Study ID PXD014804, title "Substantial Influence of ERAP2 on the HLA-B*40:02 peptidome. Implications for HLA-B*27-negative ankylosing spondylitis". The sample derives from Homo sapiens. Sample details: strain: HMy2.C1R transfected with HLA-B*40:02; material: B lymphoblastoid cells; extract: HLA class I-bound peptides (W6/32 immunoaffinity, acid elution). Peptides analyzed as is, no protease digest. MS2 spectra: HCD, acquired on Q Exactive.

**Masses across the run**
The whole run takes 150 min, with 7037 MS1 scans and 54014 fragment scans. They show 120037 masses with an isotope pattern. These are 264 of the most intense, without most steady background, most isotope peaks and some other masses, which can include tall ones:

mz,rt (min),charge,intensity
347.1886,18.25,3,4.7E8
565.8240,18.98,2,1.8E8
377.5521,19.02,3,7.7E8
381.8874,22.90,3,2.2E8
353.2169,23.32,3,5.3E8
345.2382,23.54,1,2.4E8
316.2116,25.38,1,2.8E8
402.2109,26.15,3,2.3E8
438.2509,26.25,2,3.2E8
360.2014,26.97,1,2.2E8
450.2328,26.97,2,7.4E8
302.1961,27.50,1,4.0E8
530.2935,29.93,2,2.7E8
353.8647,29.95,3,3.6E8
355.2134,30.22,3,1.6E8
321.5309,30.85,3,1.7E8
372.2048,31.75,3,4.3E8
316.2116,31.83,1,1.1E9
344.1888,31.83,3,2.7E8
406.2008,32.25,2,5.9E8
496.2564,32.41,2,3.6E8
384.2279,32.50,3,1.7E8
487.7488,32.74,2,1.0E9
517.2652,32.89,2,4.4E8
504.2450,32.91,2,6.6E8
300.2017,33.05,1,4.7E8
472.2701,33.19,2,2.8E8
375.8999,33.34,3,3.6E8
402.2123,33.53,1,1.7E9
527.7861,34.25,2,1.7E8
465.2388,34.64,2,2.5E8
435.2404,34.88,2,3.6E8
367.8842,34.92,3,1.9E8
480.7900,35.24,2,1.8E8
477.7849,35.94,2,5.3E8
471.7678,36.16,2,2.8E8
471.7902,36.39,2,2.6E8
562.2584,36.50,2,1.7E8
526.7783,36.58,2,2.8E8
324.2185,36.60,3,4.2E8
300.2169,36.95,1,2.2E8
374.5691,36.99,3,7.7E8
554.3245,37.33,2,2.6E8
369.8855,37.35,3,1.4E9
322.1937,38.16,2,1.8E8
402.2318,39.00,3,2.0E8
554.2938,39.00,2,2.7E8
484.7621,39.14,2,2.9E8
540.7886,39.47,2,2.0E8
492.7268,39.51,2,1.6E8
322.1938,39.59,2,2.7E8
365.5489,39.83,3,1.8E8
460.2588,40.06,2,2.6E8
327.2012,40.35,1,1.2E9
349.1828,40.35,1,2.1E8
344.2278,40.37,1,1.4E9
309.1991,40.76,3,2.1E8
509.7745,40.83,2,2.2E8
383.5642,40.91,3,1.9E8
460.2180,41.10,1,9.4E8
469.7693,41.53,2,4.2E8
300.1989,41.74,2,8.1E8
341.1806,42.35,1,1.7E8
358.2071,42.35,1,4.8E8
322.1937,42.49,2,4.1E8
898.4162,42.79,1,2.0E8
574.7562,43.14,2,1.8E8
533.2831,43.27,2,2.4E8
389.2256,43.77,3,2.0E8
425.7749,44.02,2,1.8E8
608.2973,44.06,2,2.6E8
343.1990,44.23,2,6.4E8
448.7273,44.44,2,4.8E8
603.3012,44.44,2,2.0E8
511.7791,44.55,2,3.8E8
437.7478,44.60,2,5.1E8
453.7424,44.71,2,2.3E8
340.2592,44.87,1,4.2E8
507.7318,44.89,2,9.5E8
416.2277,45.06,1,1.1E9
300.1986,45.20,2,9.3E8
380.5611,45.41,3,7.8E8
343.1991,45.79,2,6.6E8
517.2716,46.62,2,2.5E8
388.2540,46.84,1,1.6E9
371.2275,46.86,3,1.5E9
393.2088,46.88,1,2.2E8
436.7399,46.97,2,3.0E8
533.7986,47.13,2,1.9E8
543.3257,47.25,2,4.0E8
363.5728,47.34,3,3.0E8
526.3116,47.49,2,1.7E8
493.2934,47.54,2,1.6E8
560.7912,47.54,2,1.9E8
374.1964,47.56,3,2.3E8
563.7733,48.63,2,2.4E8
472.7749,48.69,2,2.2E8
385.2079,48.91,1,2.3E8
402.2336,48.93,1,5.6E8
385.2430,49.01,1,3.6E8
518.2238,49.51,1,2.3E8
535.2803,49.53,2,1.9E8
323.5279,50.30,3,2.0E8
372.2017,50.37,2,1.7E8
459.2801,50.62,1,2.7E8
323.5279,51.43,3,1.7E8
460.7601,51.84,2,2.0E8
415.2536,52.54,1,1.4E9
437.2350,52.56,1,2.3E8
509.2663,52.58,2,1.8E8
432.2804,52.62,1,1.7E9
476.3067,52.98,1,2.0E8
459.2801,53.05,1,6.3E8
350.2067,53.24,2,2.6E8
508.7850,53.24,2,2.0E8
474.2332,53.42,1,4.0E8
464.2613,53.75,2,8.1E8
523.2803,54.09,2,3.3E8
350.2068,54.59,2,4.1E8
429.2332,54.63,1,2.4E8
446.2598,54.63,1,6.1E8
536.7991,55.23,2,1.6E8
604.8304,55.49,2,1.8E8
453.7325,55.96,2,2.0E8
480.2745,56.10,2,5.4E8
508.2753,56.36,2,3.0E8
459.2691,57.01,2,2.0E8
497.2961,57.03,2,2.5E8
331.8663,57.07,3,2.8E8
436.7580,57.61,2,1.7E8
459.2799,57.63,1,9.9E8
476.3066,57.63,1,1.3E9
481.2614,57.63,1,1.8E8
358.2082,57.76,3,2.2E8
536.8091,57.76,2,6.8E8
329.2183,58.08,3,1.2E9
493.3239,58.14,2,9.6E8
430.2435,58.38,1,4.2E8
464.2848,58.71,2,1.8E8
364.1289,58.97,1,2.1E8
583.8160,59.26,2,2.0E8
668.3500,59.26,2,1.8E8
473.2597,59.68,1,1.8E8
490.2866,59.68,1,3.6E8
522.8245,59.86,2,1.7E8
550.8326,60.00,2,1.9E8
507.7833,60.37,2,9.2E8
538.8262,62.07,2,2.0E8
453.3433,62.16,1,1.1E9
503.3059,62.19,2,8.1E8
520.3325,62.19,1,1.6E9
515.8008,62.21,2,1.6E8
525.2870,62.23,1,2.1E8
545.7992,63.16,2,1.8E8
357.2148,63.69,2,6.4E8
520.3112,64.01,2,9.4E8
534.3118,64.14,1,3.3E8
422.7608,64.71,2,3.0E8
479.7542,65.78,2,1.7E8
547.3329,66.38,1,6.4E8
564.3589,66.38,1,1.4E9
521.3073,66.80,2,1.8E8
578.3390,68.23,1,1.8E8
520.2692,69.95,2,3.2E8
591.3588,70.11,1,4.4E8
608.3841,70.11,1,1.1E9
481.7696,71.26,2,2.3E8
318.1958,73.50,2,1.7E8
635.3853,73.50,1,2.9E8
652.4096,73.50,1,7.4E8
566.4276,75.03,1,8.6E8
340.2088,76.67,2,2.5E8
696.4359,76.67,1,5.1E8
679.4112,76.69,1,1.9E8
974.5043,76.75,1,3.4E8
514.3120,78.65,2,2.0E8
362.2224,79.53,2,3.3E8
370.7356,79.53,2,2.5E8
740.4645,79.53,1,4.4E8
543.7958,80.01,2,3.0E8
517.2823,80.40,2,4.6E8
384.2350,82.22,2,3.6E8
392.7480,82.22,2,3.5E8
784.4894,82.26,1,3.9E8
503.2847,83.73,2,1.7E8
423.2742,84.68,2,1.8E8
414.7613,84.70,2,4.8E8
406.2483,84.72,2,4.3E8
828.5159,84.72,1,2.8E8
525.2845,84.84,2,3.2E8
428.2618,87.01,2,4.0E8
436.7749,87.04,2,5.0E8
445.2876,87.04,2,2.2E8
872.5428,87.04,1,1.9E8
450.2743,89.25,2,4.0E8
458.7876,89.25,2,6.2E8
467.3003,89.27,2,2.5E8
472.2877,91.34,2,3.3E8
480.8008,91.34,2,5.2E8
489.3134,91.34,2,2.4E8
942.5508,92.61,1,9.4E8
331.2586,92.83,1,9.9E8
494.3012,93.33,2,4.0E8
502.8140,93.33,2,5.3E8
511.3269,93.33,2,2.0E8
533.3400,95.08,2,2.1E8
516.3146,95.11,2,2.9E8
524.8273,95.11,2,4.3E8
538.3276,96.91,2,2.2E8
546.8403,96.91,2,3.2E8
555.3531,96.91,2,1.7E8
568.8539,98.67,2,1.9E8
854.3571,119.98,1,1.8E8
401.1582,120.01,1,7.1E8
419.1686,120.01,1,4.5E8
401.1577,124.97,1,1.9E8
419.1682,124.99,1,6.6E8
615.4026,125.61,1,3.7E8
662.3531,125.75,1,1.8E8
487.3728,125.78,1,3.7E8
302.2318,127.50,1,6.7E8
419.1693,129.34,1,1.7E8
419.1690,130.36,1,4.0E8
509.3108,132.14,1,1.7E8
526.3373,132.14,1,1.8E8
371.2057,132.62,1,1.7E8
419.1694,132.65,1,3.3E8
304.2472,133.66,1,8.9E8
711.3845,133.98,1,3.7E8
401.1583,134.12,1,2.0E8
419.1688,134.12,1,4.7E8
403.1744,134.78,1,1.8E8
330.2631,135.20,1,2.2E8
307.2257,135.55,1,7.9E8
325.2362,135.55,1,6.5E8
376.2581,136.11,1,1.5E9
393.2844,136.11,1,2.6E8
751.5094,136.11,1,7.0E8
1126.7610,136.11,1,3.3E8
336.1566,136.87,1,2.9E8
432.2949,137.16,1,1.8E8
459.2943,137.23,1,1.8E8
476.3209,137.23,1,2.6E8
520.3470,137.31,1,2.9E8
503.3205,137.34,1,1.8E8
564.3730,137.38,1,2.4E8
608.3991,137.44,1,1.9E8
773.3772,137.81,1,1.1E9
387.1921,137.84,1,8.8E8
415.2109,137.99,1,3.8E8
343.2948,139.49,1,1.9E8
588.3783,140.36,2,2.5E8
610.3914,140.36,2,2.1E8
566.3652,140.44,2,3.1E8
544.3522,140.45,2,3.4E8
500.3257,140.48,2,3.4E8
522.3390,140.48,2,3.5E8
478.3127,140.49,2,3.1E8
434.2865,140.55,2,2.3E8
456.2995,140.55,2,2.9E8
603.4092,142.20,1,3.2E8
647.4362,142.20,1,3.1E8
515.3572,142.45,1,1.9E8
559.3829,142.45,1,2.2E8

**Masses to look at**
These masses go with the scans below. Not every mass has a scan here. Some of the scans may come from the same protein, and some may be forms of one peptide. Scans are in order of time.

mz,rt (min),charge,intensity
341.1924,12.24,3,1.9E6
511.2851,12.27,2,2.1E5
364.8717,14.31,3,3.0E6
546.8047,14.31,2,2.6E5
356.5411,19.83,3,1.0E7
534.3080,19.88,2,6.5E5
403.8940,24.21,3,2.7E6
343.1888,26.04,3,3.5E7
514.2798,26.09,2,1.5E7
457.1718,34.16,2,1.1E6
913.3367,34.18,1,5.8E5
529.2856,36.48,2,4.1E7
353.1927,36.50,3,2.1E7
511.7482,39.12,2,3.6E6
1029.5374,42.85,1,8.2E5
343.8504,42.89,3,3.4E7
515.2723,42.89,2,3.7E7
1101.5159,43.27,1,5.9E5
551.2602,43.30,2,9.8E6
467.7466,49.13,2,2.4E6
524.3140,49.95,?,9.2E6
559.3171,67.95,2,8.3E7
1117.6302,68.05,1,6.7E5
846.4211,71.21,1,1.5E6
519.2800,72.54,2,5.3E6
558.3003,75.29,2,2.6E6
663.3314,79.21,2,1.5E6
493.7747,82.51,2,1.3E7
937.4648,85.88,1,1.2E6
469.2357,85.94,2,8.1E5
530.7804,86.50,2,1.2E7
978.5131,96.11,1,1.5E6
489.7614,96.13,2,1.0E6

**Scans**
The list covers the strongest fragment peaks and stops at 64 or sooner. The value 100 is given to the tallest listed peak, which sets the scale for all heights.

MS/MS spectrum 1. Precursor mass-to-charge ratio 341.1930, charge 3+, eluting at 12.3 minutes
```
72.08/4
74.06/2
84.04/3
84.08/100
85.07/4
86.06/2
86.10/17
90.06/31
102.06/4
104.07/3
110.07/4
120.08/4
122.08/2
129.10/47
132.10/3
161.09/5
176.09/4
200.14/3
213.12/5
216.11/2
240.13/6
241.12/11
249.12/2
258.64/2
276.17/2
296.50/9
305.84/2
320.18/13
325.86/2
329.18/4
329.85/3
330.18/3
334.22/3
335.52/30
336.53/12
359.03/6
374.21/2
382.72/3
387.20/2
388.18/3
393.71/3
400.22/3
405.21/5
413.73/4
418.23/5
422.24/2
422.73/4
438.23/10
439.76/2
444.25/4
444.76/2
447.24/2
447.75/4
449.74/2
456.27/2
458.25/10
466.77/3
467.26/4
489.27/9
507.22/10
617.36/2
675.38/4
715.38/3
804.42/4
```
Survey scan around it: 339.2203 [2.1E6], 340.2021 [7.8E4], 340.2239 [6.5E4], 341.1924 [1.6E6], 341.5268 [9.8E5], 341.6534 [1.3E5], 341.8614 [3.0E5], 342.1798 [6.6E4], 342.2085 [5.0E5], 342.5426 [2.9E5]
Fragment ions: 90.06 = y1 | 161.09 = y2 | 418.23 = y4 | 489.27 = y5 | 617.36 = y6 | 382.72 = y7++ | 447.24 = y8++ | 405.21 = b3 | 466.77 = b8++ | 400.22 = y4-H2O | 374.21 = y7-NH3++ | 438.23 = y8-H2O++ | 240.13 = b2-H2O | 241.12 = b2-NH3 | 387.20 = b3-H2O | 388.18 = b3-NH3 | 258.64 = b4-NH3++ | 422.24 = b7-H2O++ | 422.73 = b7-NH3++ | 458.25 = b8-NH3++ | 335.52 = p-NH3+++ | 329.18 = int AKE | 84.04 = E-H2O immonium | 84.08 = K-NH3 immonium | 102.06 = E immonium | 120.08 = F immonium
Candidates, best first: {"KEFKAKEAA": "near certain, 99%"}
Protein: V-type proton ATPase subunit G 1 (ATP6V1G1, O75348)

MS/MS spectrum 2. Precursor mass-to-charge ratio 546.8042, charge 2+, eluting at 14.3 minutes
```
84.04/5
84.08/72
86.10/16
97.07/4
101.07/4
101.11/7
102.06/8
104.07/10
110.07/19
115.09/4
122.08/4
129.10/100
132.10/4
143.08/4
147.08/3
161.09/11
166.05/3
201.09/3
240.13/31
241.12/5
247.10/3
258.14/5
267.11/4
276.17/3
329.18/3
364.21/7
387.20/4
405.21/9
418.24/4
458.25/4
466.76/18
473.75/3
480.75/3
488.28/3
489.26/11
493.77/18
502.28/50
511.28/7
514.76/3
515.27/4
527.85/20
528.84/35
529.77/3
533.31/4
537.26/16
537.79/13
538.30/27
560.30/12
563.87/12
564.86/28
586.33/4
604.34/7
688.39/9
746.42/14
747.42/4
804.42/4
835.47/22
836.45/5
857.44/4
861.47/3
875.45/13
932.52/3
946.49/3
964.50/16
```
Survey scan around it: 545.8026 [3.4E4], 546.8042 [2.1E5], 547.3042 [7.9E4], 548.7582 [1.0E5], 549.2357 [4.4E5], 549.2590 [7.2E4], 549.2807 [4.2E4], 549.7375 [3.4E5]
Compared with scan 1, this peptide measures about 71.04 Da heavier. Recurring here: that scan's b3, b8++ and y2. Moved by the same mass, divided by the ion's charge: scan 1's y4 to 489.26 (y5 here), y5 to 560.30 (y6 here), y6 to 688.39 (y7 here), y7++ to 418.24 (y8++ here).
Fragment ions: 161.09 = y2 | 489.26 = y5 | 560.30 = y6 | 688.39 = y7 | 835.47 = y8 | 418.24 = y8++ | 964.50 = y9 | 258.14 = b2 | 405.21 = b3 | 533.31 = b4 | 604.34 = b5 | 861.47 = b7 | 932.52 = b8 | 466.76 = b8++ | 502.28 = b9++ | 143.08 = y2-H2O | 946.49 = y9-H2O | 473.75 = y9-H2O++ | 240.13 = b2-H2O | 241.12 = b2-NH3 | 387.20 = b3-H2O | 586.33 = b5-H2O | 458.25 = b8-NH3++ | 493.77 = b9-NH3++ | 101.11 = a1 | 84.04 = E-H2O immonium | 84.08 = K-NH3 immonium | 102.06 = E immonium
Candidates, best first: {"KEFKAKEAAA": "near certain, 99%"}
Protein: V-type proton ATPase subunit G 1 (ATP6V1G1, O75348)

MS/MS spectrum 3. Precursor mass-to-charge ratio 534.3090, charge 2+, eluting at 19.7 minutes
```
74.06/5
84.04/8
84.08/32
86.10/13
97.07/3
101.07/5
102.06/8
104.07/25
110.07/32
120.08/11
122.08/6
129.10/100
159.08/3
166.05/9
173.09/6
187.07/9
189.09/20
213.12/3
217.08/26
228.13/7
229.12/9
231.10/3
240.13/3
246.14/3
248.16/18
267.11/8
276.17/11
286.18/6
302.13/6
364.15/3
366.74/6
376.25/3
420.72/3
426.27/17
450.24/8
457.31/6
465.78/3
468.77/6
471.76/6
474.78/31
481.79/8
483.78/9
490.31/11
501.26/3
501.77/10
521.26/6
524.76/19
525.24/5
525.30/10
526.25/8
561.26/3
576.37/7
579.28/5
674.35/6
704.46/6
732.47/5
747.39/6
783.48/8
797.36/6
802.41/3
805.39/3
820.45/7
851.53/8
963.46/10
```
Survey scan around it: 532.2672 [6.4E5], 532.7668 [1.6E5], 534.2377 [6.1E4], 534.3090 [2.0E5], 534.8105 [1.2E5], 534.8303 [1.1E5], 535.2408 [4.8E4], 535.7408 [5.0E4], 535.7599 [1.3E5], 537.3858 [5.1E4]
Fragment ions: 248.16 = y2 | 376.25 = y3 | 576.37 = y5 | 704.46 = y6 | 851.53 = y7 | 426.27 = y7++ | 217.08 = b2 | 364.15 = b3 | 579.28 = b5 | 820.45 = b7 | 474.78 = b8++ | 102.06 = y1-H2O | 481.79 = y8-H2O++ | 561.26 = b5-H2O | 674.35 = b6-H2O | 465.78 = b8-H2O++ | 189.09 = a2 | 525.30 = p-H2O++ | 457.31 = int KSIK | 74.06 = T immonium | 84.04 = E-H2O immonium | 84.08 = K-NH3 immonium | 86.10 = L/I immonium | 120.08 = F immonium
Candidates, best first: {"SEFKSIKKT": "near certain, 99%"}
Protein: Shieldin complex subunit 2 (SHLD2, Q86V20)

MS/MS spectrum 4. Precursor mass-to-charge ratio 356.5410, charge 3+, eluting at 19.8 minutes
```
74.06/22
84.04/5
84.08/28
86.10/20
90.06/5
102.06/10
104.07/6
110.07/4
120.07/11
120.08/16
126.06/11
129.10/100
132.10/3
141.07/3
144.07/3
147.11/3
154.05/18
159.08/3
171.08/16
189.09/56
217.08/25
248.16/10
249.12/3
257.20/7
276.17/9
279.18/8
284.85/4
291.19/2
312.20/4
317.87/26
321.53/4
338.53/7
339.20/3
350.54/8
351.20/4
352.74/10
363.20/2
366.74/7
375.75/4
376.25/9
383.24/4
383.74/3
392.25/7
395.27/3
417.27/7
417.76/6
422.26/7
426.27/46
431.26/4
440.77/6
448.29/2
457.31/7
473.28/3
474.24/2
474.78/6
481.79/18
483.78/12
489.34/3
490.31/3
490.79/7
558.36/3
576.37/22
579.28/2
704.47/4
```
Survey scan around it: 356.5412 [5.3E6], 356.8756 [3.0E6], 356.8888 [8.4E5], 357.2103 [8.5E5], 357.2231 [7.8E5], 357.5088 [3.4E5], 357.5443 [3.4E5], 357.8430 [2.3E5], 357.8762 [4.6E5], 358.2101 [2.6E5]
Same neutral mass as scan 3, at another charge and at about the same time. Recurring here: that scan's b2, b5, b8++, y2, y3, y5, y6 and y7++.
Fragment ions: 120.07 = y1 | 248.16 = y2 | 376.25 = y3 | 489.34 = y4 | 576.37 = y5 | 704.47 = y6 | 352.74 = y6++ | 426.27 = y7++ | 490.79 = y8++ | 217.08 = b2 | 579.28 = b5 | 474.78 = b8++ | 102.06 = y1-H2O | 558.36 = y5-H2O | 417.27 = y7-H2O++ | 417.76 = y7-NH3++ | 481.79 = y8-H2O++ | 474.24 = b4-H2O | 189.09 = a2 | 350.54 = p-H2O+++ | 257.20 = int KK | 276.17 = int FK | 363.20 = int FKS | 457.31 = int KSIK | 74.06 = T immonium | 84.04 = E-H2O immonium | 84.08 = K-NH3 immonium | 86.10 = L/I immonium | 120.08 = F immonium
Candidates, best first: {"SEFKSIKKT": "near certain, 99%"}
Protein: Shieldin complex subunit 2 (SHLD2, Q86V20)

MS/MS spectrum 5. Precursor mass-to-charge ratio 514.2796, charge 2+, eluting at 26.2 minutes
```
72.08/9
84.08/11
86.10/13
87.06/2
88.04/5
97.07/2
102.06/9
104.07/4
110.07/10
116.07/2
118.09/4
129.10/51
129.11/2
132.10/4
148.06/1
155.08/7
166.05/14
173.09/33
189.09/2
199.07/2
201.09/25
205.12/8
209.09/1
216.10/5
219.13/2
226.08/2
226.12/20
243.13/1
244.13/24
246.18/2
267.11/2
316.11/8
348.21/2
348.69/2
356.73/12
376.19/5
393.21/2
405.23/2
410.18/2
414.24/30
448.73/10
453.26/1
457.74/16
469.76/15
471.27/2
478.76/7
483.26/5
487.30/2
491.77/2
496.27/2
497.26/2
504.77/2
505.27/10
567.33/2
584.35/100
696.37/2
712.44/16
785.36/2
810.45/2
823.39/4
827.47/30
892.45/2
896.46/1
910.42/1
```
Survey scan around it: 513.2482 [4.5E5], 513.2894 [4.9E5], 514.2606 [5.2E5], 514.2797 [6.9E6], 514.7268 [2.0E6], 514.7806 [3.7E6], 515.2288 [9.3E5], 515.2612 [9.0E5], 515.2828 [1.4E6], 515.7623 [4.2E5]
Fragment ions: 132.10 = y1 | 487.30 = y4 | 584.35 = y5 | 712.44 = y6 | 356.73 = y6++ | 827.47 = y7 | 414.24 = y7++ | 478.76 = y8++ | 201.09 = b2 | 316.11 = b3 | 896.46 = b8 | 448.73 = b8++ | 243.13 = y2-NH3 | 567.33 = y5-NH3 | 348.21 = y6-NH3++ | 810.45 = y7-NH3 | 405.23 = y7-H2O++ | 469.76 = y8-H2O++ | 376.19 = b7-NH3++ | 173.09 = a2 | 505.27 = p-H2O++ | 244.13 = int DK | 453.26 = int PRAQ | 84.08 = K-NH3 immonium | 86.10 = L/I immonium | 88.04 = D immonium | 102.06 = E immonium | 129.11 = R immonium
Candidates, best first: {"AEDKPRAQL": "near certain, 99%"}
Protein: RNA polymerase II elongation factor ELL (ELL, P55199)

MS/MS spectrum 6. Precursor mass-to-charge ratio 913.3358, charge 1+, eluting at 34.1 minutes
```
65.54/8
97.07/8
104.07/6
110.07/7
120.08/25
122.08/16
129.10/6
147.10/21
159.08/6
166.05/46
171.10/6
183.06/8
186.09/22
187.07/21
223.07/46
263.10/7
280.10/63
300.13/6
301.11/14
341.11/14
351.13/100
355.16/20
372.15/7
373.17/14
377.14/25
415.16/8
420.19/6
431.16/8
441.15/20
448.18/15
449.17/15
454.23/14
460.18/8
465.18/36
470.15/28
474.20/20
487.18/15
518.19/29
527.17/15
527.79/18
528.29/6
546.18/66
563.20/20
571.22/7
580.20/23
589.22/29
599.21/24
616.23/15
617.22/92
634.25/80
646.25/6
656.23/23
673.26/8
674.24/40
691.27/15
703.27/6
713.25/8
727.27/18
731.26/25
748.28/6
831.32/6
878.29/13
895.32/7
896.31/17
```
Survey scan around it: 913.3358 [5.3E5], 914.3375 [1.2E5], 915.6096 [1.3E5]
Fragment ions: 166.05 = y1 | 223.07 = y2 | 280.10 = y3 | 351.13 = y4 | 465.18 = y5 | 580.20 = y6 | 727.27 = y7 | 187.07 = b2 | 449.17 = b4 | 563.20 = b5 | 634.25 = b6 | 691.27 = b7 | 431.16 = b4-H2O | 546.18 = b5-NH3 | 616.23 = b6-H2O | 617.22 = b6-NH3 | 673.26 = b7-H2O | 674.24 = b7-NH3 | 731.26 = b8-NH3 | 159.08 = a2 | 895.32 = p-H2O | 896.31 = p-NH3 | 186.09 = int NA | 263.10 = int FD | 300.13 = int NAGG | 301.11 = int DNA | 377.14 = int FDN | 448.18 = int FDNA | 120.08 = F immonium
Candidates, best first: {"GEFDNAGGM(ox)": "near certain, 99%"}
Protein: Serine/threonine-protein phosphatase PP1-beta catalytic subunit (PPP1CB, P62140)

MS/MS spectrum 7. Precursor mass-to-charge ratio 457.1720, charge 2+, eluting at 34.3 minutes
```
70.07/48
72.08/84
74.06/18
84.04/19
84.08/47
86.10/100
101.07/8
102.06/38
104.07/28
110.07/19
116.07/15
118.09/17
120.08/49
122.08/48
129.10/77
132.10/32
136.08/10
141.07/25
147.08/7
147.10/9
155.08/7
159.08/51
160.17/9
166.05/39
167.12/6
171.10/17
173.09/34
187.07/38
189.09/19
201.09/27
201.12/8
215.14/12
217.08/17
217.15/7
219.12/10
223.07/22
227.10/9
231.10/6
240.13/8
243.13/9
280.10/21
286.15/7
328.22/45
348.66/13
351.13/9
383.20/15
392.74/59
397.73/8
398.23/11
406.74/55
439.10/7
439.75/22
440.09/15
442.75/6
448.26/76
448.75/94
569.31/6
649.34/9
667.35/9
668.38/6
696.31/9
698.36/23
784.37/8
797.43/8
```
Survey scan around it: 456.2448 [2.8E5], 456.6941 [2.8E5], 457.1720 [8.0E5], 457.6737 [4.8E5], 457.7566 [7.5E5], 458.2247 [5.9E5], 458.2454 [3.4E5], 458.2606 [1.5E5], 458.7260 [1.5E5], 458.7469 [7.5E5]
Same neutral mass as scan 6, in a different charge state and at about the same time. Shared peaks include scan 6's b2, y1, y2, y3 and y4.
Fragment ions: 166.05 = y1 | 223.07 = y2 | 280.10 = y3 | 351.13 = y4 | 187.07 = b2 | 159.08 = a2 | 84.04 = E-H2O immonium | 102.06 = E immonium | 120.08 = F immonium
Candidates, best first: {"GEFDNAGGM(ox)": "very likely, 90%"}
Protein: Serine/threonine-protein phosphatase PP1-beta catalytic subunit (PPP1CB, P62140)

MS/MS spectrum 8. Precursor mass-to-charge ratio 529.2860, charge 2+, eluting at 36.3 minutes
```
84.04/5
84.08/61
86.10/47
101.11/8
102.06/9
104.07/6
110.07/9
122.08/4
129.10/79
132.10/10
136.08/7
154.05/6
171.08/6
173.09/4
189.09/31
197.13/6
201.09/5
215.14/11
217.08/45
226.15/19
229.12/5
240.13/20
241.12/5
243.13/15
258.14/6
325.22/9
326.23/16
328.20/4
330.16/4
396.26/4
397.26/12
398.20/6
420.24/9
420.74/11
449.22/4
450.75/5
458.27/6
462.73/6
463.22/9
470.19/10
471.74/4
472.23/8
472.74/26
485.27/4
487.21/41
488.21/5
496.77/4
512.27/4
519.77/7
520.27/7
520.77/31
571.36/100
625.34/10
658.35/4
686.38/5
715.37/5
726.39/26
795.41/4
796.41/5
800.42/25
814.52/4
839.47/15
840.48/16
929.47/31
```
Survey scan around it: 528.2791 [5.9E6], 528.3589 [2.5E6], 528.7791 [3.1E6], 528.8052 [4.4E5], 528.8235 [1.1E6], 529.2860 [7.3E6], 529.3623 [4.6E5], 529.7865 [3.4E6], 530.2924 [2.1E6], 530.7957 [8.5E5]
Fragment ions: 132.10 = y1 | 571.36 = y5 | 686.38 = y6 | 800.42 = y7 | 929.47 = y8 | 258.14 = b2 | 487.21 = b4 | 240.13 = b2-H2O | 241.12 = b2-NH3 | 470.19 = b4-NH3 | 101.11 = a1 | 520.77 = p-NH3++ | 84.04 = E-H2O immonium | 84.08 = K-NH3 immonium | 86.10 = L/I immonium | 102.06 = E immonium
Candidates, best first: {"KENDPSVRL": "near certain, 99%"}
Protein: Integrator complex subunit 4 (INTS4, Q96HW7)

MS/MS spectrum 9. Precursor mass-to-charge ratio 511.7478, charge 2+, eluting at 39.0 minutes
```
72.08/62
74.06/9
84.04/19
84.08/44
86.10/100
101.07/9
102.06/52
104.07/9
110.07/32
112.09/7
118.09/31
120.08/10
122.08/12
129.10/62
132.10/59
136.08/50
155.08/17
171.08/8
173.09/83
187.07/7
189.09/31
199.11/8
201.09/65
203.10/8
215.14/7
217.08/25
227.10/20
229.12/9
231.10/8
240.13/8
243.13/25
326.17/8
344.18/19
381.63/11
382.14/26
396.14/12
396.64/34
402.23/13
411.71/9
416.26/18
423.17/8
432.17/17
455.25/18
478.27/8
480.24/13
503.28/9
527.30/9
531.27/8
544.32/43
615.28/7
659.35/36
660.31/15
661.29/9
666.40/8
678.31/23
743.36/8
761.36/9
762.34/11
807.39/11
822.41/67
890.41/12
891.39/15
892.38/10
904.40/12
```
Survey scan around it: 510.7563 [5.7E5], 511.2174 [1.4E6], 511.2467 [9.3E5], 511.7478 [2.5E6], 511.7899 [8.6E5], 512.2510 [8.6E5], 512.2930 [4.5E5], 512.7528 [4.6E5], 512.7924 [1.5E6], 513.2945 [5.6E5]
Fragment ions: 132.10 = y1 | 416.26 = y3 | 544.32 = y4 | 659.35 = y5 | 822.41 = y6 | 411.71 = y6++ | 201.09 = b2 | 891.39 = b7 | 243.13 = y2-NH3 | 527.30 = y4-NH3 | 173.09 = a2 | 84.04 = E-H2O immonium | 86.10 = L/I immonium | 101.07 = Q immonium | 102.06 = E immonium | 112.09 = R-NH3 immonium | 136.08 = Y immonium
Candidates, best first: {"AEYDQRQL": "very likely, 95%"}
Protein: RNA polymerase II elongation factor ELL (ELL, P55199)

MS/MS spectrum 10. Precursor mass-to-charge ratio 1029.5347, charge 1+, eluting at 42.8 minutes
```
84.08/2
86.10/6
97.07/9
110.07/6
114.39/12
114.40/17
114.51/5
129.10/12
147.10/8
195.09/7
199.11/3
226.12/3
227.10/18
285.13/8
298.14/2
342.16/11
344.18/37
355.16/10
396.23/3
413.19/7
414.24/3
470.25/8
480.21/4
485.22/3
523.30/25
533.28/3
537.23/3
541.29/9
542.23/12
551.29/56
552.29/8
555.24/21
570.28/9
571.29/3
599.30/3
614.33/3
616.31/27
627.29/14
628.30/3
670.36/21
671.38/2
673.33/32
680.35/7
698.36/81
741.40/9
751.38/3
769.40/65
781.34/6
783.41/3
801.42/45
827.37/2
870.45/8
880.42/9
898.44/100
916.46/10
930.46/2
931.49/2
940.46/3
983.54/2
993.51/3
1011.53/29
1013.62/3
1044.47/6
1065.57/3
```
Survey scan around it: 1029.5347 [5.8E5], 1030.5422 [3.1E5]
Fragment ions: 616.31 = y5 | 673.33 = y6 | 801.42 = y7 | 930.46 = y8 | 414.24 = b4 | 551.29 = b5 | 698.36 = b6 | 769.40 = b7 | 898.44 = b8 | 783.41 = y7-H2O | 396.23 = b4-H2O | 533.28 = b5-H2O | 680.35 = b6-H2O | 751.38 = b7-H2O | 880.42 = b8-H2O | 523.30 = a5 | 741.40 = a7 | 870.45 = a8 | 1011.53 = p-H2O | 195.09 = int GH | 285.13 = int HF | 342.16 = int GHF | 413.19 = int GHFA | 485.22 = int HFAE | 84.08 = K-NH3 immonium | 86.10 = L/I immonium | 110.07 = H immonium
Candidates, best first: {"VEKGHFAEL": "near certain, 99%"}
Protein: ATP-dependent RNA helicase DDX24 (DDX24, Q9GZR7)

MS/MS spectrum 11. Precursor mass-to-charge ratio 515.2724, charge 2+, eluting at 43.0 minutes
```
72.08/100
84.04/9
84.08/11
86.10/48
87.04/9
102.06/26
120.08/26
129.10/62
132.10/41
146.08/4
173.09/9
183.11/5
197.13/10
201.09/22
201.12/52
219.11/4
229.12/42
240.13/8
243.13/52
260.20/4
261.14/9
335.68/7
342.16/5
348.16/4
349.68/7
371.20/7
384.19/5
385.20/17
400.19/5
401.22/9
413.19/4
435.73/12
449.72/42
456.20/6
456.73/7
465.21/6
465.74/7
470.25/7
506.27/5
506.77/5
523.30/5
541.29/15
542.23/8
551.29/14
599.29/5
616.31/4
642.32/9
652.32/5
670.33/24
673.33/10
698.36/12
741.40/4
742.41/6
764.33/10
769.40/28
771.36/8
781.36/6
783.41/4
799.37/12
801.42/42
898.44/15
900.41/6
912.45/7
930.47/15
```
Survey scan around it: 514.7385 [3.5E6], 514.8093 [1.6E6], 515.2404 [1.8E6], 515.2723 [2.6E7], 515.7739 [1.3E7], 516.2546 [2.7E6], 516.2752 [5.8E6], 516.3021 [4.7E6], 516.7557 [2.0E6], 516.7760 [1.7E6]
The same neutral mass as scan 10, in a different charge state and at about the same time. Recurring here: scan 10's b5, b6, b7, b8, y5, y6, y7 and y8.
Fragment ions: 132.10 = y1 | 261.14 = y2 | 616.31 = y5 | 673.33 = y6 | 801.42 = y7 | 401.22 = y7++ | 930.47 = y8 | 465.74 = y8++ | 229.12 = b2 | 551.29 = b5 | 698.36 = b6 | 349.68 = b6++ | 769.40 = b7 | 385.20 = b7++ | 898.44 = b8 | 449.72 = b8++ | 243.13 = y2-H2O | 783.41 = y7-H2O | 912.45 = y8-H2O | 456.73 = y8-H2O++ | 201.12 = a2 | 523.30 = a5 | 741.40 = a7 | 506.27 = p-H2O++ | 173.09 = int AE-CO | 201.09 = int AE | 219.11 = int FA | 342.16 = int GHF | 348.16 = int FAE | 413.19 = int GHFA | 470.25 = int KGHF | 72.08 = V immonium | 84.04 = E-H2O immonium | 84.08 = K-NH3 immonium | 86.10 = L/I immonium | 102.06 = E immonium | 120.08 = F immonium | 506.77 = p-H2O++ M+1
Candidates, best first: {"VEKGHFAEL": "near certain, 99%"}
Protein: ATP-dependent RNA helicase DDX24 (DDX24, Q9GZR7)

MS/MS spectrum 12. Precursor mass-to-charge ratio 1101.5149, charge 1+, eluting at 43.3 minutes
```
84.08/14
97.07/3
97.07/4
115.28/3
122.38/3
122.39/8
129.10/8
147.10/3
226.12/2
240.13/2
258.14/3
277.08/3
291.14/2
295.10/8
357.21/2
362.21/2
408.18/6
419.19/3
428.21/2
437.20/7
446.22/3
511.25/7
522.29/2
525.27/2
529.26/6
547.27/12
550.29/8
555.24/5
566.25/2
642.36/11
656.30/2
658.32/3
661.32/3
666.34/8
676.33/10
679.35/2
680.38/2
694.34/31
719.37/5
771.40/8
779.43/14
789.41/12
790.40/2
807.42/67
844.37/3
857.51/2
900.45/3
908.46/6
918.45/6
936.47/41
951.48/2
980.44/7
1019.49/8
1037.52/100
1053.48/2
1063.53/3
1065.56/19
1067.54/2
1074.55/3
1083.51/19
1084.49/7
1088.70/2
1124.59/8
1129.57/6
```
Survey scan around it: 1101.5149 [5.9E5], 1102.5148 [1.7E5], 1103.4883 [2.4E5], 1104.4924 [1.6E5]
Fragment ions: 295.10 = y2 | 408.18 = y3 | 555.24 = y4 | 656.30 = y5 | 844.37 = y7 | 258.14 = b2 | 446.22 = b4 | 547.27 = b5 | 694.34 = b6 | 807.42 = b7 | 936.47 = b8 | 277.08 = y2-H2O | 428.21 = b4-H2O | 529.26 = b5-H2O | 676.33 = b6-H2O | 789.41 = b7-H2O | 790.40 = b7-NH3 | 918.45 = b8-H2O | 666.34 = a6 | 779.43 = a7 | 1037.52 = p-CH4SO | 1083.51 = p-H2O | 1084.49 = p-NH3 | 362.21 = int TFI | 437.20 = int STTF | 84.08 = K-NH3 immonium
Candidates, best first: {"KESTTFIEM(ox)": "near certain, 99%"}
Protein: Phosphatidylinositol N-acetylglucosaminyltransferase subunit H (PIGH, Q14442)

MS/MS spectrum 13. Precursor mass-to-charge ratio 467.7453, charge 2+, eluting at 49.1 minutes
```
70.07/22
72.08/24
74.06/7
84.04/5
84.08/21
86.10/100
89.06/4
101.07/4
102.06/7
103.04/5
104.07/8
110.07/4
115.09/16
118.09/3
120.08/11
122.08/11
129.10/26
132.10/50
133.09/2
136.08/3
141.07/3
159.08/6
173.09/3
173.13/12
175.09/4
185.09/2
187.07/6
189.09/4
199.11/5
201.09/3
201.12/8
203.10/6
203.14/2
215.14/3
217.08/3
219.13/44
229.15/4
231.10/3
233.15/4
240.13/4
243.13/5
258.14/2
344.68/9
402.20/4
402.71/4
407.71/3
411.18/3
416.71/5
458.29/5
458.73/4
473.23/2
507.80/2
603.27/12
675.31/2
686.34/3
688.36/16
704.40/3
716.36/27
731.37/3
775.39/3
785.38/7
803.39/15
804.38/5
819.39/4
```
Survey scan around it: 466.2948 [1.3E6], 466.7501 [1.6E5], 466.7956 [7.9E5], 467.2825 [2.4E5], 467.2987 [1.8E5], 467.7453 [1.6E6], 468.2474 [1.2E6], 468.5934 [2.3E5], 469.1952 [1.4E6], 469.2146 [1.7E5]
Fragment ions: 132.10 = y1 | 219.13 = y2 | 231.10 = b2 | 603.27 = b5 | 716.36 = b6 | 803.39 = b7 | 402.20 = b7++ | 201.12 = y2-H2O | 785.38 = b7-H2O | 74.06 = a1 | 203.10 = a2 | 688.36 = a6 | 775.39 = a7 | 189.09 = int ES-CO | 217.08 = int ES | 84.04 = E-H2O immonium | 86.10 = L/I immonium | 102.06 = E immonium
Candidates, best first: {"TERESISL": "near certain, 99%"}
Protein: Retroelement silencing factor 1 (RESF1, Q9HCM1)

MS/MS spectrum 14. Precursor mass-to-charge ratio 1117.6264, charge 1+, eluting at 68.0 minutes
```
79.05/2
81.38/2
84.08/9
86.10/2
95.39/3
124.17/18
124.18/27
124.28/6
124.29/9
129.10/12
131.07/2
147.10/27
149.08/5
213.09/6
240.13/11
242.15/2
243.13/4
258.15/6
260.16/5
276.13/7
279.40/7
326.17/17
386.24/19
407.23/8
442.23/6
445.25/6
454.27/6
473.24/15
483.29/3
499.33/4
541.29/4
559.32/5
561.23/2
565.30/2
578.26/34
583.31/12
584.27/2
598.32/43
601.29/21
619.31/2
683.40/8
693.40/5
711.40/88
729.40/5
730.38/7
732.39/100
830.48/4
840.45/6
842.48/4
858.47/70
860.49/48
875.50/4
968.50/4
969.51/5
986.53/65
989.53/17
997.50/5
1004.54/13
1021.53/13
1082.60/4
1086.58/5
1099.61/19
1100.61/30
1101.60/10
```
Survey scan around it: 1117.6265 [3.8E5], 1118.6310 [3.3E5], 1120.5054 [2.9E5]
Fragment ions: 260.16 = y2 | 407.23 = y3 | 732.39 = y6 | 860.49 = y7 | 989.53 = y8 | 258.15 = b2 | 386.24 = b3 | 483.29 = b4 | 598.32 = b5 | 711.40 = b6 | 858.47 = b7 | 986.53 = b8 | 242.15 = y2-H2O | 842.48 = y7-H2O | 693.40 = b6-H2O | 840.45 = b7-H2O | 969.51 = b8-NH3 | 683.40 = a6 | 830.48 = a7 | 1099.61 = p-H2O | 213.09 = int PD | 276.13 = int FQ | 326.17 = int PDI | 473.24 = int PDIF | 601.29 = int PDIFQ | 84.08 = K-NH3 immonium | 86.10 = L/I immonium
Candidates, best first: {"KEKPDIFQL": "near certain, 99%"}
Protein: WD repeat-containing protein 75 (WDR75, Q8IWA0)

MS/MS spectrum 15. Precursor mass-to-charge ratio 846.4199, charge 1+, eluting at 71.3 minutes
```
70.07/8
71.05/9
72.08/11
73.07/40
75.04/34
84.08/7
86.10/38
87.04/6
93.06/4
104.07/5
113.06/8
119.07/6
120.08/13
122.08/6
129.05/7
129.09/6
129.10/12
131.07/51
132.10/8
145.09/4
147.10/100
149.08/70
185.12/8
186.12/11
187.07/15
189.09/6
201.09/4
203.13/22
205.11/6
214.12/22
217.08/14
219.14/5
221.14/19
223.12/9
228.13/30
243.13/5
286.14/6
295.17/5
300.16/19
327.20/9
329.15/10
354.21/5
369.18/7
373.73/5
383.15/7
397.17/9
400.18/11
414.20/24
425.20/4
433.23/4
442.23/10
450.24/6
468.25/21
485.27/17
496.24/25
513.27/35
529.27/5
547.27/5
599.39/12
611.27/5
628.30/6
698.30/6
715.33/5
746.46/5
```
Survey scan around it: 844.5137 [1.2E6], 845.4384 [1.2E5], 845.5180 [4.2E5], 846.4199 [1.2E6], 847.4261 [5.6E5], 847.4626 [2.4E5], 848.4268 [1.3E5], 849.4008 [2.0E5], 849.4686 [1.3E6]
Fragment ions: 132.10 = y1 | 219.14 = y2 | 433.23 = y4 | 547.27 = y5 | 187.07 = b2 | 300.16 = b3 | 414.20 = b4 | 513.27 = b5 | 628.30 = b6 | 715.33 = b7 | 397.17 = b4-NH3 | 496.24 = b5-NH3 | 611.27 = b6-NH3 | 698.30 = b7-NH3 | 485.27 = a5 | 327.20 = int LNV | 329.15 = int NVD | 442.23 = int LNVD | 72.08 = V immonium | 86.10 = L/I immonium
Candidates, best first: {"GELNVDSL": "near certain, 99%"}
Protein: Serine/threonine-protein phosphatase PP1-beta catalytic subunit (PPP1CB, P62140)

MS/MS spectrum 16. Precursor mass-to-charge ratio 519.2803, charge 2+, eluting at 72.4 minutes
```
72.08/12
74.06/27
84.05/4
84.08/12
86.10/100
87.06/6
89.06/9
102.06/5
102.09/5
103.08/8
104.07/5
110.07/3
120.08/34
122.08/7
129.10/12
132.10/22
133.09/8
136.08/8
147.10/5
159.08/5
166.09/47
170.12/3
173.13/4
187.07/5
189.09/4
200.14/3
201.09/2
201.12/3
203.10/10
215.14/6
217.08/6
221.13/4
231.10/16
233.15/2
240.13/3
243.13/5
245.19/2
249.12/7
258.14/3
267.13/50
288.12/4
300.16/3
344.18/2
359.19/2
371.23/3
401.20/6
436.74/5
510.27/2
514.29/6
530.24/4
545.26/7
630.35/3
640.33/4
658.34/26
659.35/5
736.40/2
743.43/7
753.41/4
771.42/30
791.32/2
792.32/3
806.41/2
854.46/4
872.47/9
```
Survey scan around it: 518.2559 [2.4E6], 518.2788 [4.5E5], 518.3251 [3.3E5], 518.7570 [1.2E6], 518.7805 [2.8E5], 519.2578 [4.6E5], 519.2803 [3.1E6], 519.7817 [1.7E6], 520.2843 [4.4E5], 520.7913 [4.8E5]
Fragment ions: 166.09 = y1 | 267.13 = y2 | 258.14 = b2 | 359.19 = b3 | 545.26 = b5 | 658.34 = b6 | 771.42 = b7 | 872.47 = b8 | 436.74 = b8++ | 249.12 = y2-H2O | 240.13 = b2-H2O | 640.33 = b6-H2O | 753.41 = b7-H2O | 854.46 = b8-H2O | 743.43 = a7 | 510.27 = p-H2O++ | 159.08 = int TG | 187.07 = int GE | 203.10 = int ET-CO | 215.14 = int IT | 231.10 = int ET | 243.13 = int EL | 288.12 = int ETG | 300.16 = int GEL | 401.20 = int TGEL | 74.06 = T immonium | 84.05 = E-H2O immonium | 84.08 = K-NH3 immonium | 86.10 = L/I immonium | 102.06 = E immonium | 120.08 = F immonium
Candidates, best first: {"KETGELITF": "near certain, 99%"}
Protein: Arginine-glutamic acid dipeptide repeats protein (RERE, Q9P2R6)

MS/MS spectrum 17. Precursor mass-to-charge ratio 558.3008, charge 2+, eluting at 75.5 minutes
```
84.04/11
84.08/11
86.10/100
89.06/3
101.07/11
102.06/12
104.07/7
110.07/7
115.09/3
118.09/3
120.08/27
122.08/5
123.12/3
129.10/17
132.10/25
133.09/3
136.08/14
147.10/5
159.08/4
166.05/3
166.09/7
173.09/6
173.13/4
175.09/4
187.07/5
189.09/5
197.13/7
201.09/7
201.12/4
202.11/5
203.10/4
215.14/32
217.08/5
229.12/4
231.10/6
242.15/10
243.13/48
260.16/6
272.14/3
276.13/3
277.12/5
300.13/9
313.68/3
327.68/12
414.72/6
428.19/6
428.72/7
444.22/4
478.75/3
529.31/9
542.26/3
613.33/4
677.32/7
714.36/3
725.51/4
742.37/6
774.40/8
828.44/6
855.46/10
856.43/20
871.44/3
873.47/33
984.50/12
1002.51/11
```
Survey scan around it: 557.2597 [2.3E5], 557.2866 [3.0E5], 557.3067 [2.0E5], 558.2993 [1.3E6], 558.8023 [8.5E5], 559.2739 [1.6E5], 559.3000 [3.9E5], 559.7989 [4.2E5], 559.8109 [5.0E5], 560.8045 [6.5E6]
Fragment ions: 132.10 = y1 | 774.40 = y6 | 873.47 = y7 | 1002.51 = y8 | 243.13 = b2 | 613.33 = b5 | 855.46 = b7 | 984.50 = b8 | 856.43 = y7-NH3 | 428.72 = y7-NH3++ | 215.14 = a2 | 201.12 = int EV-CO | 229.12 = int EV | 84.04 = E-H2O immonium | 86.10 = L/I immonium | 102.06 = E immonium
Candidates, best first: {"LEVDRLEEL": "near certain, 99%"}
Protein: Protein regulator of cytokinesis 1 (PRC1, O43663)

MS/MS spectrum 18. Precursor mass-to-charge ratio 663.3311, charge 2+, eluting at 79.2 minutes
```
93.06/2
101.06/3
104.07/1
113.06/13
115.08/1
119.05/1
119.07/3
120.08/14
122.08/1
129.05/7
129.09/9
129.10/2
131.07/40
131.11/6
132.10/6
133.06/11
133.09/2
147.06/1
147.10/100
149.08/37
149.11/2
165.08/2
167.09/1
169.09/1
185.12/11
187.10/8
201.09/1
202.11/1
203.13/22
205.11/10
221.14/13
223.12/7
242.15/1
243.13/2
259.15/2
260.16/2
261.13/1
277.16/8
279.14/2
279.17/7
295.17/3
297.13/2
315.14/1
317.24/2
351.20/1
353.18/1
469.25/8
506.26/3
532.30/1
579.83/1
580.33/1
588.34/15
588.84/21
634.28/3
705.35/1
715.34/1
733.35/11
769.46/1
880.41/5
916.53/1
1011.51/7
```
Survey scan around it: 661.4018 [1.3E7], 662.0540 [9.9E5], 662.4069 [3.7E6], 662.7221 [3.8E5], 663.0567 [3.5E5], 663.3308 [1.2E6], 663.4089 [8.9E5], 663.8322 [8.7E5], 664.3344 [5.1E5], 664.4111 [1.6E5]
Fragment ions: none made
Candidates, best first: not identified

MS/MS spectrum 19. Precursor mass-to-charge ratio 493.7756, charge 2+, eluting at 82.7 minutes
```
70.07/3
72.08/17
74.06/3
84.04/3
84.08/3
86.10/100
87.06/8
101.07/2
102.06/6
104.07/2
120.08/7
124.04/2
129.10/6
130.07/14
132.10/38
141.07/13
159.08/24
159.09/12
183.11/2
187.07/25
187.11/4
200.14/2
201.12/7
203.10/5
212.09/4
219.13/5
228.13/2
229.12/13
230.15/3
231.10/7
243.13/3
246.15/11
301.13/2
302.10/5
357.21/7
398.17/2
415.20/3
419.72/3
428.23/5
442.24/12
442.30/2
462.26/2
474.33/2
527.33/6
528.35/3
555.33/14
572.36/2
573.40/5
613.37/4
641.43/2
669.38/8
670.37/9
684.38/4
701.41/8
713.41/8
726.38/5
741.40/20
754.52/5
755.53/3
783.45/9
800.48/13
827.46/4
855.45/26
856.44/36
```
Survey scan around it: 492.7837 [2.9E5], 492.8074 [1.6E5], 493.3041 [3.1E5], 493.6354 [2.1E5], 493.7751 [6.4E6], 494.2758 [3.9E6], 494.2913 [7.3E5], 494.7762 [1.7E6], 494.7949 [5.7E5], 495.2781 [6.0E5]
Fragment ions: 132.10 = y1 | 246.15 = y2 | 701.41 = y5 | 800.48 = y6 | 187.07 = b2 | 442.24 = b4 | 555.33 = b5 | 741.40 = b6 | 855.45 = b7 | 428.23 = b7++ | 228.13 = y2-H2O | 229.12 = y2-NH3 | 415.20 = y3-NH3 | 684.38 = y5-NH3 | 783.45 = y6-NH3 | 419.72 = b7-NH3++ | 159.08 = a2 | 527.33 = a5 | 713.41 = a6 | 301.13 = int WN | 72.08 = V immonium | 84.04 = E-H2O immonium | 86.10 = L/I immonium | 87.06 = N immonium | 102.06 = E immonium | 159.09 = W immonium
Candidates, best first: {"GEVRIWNL": "near certain, 99%"}
Protein: DDB1- and CUL4-associated factor 13 (DCAF13, Q9NV06)

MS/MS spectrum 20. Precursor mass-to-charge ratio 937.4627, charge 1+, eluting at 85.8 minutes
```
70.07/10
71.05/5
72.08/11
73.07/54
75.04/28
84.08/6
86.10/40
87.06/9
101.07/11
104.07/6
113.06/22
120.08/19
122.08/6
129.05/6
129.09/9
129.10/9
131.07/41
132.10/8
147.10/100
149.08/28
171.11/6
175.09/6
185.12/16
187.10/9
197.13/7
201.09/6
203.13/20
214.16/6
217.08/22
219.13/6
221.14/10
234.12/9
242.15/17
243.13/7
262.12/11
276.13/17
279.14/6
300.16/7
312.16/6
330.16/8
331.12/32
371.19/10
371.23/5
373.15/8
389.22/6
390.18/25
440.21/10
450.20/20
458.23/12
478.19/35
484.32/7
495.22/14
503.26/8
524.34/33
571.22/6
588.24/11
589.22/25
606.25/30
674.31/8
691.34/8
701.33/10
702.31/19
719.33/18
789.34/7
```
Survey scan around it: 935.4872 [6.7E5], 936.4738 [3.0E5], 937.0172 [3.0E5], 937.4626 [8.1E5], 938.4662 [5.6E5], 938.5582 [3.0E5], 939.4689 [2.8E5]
Fragment ions: 132.10 = y1 | 219.13 = y2 | 217.08 = b2 | 331.12 = b3 | 478.19 = b4 | 606.25 = b5 | 719.33 = b6 | 588.24 = b5-H2O | 589.22 = b5-NH3 | 701.33 = b6-H2O | 702.31 = b6-NH3 | 789.34 = b7-NH3 | 450.20 = a4 | 691.34 = a6 | 389.22 = int FQI | 390.18 = int NFQ | 503.26 = int NFQI | 86.10 = L/I immonium | 87.06 = N immonium | 101.07 = Q immonium | 120.08 = F immonium
Candidates, best first: {"SENFQISL": "very likely, 95%"}
Protein: Transcription factor E2F1 (E2F1, Q01094)

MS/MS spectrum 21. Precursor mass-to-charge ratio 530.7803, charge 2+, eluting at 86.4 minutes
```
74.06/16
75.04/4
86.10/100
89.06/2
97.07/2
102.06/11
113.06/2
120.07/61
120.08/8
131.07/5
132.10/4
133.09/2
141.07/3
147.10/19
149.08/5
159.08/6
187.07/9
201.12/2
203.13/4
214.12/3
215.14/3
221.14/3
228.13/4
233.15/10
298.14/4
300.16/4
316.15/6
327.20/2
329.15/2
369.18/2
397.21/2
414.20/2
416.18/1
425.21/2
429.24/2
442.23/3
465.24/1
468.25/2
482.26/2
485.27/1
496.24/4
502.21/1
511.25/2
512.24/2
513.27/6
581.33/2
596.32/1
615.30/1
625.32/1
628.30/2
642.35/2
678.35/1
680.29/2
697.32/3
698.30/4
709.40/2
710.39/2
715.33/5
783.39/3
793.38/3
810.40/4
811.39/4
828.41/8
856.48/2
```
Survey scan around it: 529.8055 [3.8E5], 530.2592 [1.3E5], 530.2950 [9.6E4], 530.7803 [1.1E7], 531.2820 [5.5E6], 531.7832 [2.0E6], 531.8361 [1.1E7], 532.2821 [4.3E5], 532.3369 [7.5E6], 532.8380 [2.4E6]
Relative to scan 15, the neutral mass is about 214.13 Da heavier. The peaks in common include that scan's b2, b3, b4, b5, b6 and b7.
Fragment ions: 120.07 = y1 | 233.15 = y2 | 187.07 = b2 | 300.16 = b3 | 414.20 = b4 | 513.27 = b5 | 628.30 = b6 | 715.33 = b7 | 828.41 = b8 | 102.06 = y1-H2O | 215.14 = y2-H2O | 856.48 = y8-H2O | 496.24 = b5-NH3 | 697.32 = b7-H2O | 698.30 = b7-NH3 | 810.40 = b8-H2O | 811.39 = b8-NH3 | 159.08 = a2 | 485.27 = a5 | 201.12 = int SL | 214.12 = int NV | 228.13 = int LN | 298.14 = int DSL-H2O | 316.15 = int DSL | 327.20 = int LNV | 329.15 = int NVD | 416.18 = int NVDS | 429.24 = int DSLI | 442.23 = int LNVD | 74.06 = T immonium | 86.10 = L/I immonium
Candidates, best first: {"GELNVDSLIT": "near certain, 99%"}
Protein: Serine/threonine-protein phosphatase PP1-beta catalytic subunit (PPP1CB, P62140)

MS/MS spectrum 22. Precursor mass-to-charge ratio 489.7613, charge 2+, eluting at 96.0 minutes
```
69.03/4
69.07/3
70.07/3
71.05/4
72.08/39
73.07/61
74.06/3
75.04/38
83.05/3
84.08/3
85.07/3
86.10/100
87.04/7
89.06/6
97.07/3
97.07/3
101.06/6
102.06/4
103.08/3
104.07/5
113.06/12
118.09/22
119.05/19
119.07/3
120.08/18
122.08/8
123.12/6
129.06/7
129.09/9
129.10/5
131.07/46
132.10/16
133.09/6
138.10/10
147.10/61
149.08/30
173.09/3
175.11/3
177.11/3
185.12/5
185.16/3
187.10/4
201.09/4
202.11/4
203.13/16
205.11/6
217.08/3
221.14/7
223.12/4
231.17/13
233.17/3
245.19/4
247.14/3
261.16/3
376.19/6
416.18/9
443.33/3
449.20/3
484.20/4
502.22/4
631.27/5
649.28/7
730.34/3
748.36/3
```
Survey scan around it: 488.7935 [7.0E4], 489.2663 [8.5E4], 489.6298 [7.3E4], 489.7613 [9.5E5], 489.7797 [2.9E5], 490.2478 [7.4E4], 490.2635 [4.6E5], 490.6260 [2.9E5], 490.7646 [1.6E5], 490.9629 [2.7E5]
Fragment ions: 118.09 = y1 | 231.17 = y2 | 201.09 = b2 | 502.22 = b5 | 649.28 = b6 | 748.36 = b7 | 484.20 = b5-H2O | 631.27 = b6-H2O | 730.34 = b7-H2O | 173.09 = a2 | 449.20 = int DSVF | 72.08 = V immonium | 86.10 = L/I immonium | 102.06 = E immonium | 120.08 = F immonium
Candidates, best first: {"AEDSVFVIV": "very likely, 85%"}
Protein: WD repeat-containing protein 75 (WDR75, Q8IWA0)

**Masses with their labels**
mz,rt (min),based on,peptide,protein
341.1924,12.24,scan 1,KEFKAKEAA,ATP6V1G1
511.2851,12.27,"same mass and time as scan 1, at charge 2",KEFKAKEAA,ATP6V1G1
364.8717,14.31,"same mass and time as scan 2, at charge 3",KEFKAKEAAA,ATP6V1G1
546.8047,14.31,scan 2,KEFKAKEAAA,ATP6V1G1
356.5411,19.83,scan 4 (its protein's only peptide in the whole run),SEFKSIKKT,SHLD2 (rests on one peptide)
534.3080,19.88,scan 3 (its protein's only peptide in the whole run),SEFKSIKKT,SHLD2 (rests on one peptide)
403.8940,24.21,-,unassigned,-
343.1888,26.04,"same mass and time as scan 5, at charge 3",AEDKPRAQL,ELL
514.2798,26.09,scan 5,AEDKPRAQL,ELL
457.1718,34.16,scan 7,GEFDNAGGM(ox),PPP1CB
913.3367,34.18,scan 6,GEFDNAGGM(ox),PPP1CB
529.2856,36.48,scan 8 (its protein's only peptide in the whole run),KENDPSVRL,INTS4 (rests on one peptide)
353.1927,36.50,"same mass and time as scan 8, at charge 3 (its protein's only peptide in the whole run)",KENDPSVRL,INTS4 (rests on one peptide)
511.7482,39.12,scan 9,AEYDQRQL,ELL
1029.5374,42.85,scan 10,VEKGHFAEL,DDX24
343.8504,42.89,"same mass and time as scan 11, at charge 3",VEKGHFAEL,DDX24
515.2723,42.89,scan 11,VEKGHFAEL,DDX24
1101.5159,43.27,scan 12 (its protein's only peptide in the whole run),KESTTFIEM(ox),PIGH (rests on one peptide)
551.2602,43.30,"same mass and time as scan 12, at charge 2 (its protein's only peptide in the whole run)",KESTTFIEM(ox),PIGH (rests on one peptide)
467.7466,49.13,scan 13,TERESISL,RESF1
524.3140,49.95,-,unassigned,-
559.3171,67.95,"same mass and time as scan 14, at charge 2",KEKPDIFQL,WDR75
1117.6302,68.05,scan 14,KEKPDIFQL,WDR75
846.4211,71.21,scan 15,GELNVDSL,PPP1CB
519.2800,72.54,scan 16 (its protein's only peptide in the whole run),KETGELITF,RERE (rests on one peptide)
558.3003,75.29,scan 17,LEVDRLEEL,PRC1
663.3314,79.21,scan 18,unassigned,-
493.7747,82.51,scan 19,GEVRIWNL,DCAF13
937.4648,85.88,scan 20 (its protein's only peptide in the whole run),SENFQISL,E2F1 (rests on one peptide)
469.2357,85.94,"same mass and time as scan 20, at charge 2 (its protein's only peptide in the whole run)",SENFQISL,E2F1 (rests on one peptide)
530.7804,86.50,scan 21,GELNVDSLIT,PPP1CB
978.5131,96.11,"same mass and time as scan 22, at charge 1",AEDSVFVIV,WDR75
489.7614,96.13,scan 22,AEDSVFVIV,WDR75

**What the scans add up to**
- Scans 1 and 2: 2 peptides of V-type proton ATPase subunit G 1 (ATP6V1G1, O75348). These scans cover residues 53-62 of its 118 residues.
- Scans 5 and 9: 2 peptides of RNA polymerase II elongation factor ELL (ELL, P55199). These scans cover residues 462-470 and 610-617 of its 621 residues.
- Scans 6, 7, 15 and 21: 3 peptides of Serine/threonine-protein phosphatase PP1-beta catalytic subunit (PPP1CB, P62140). These scans cover residues 4-13 and 273-281 of its 327 residues.
- Scans 14 and 22: 2 peptides of WD repeat-containing protein 75 (WDR75, Q8IWA0). These scans cover residues 111-119 and 121-129 of its 830 residues.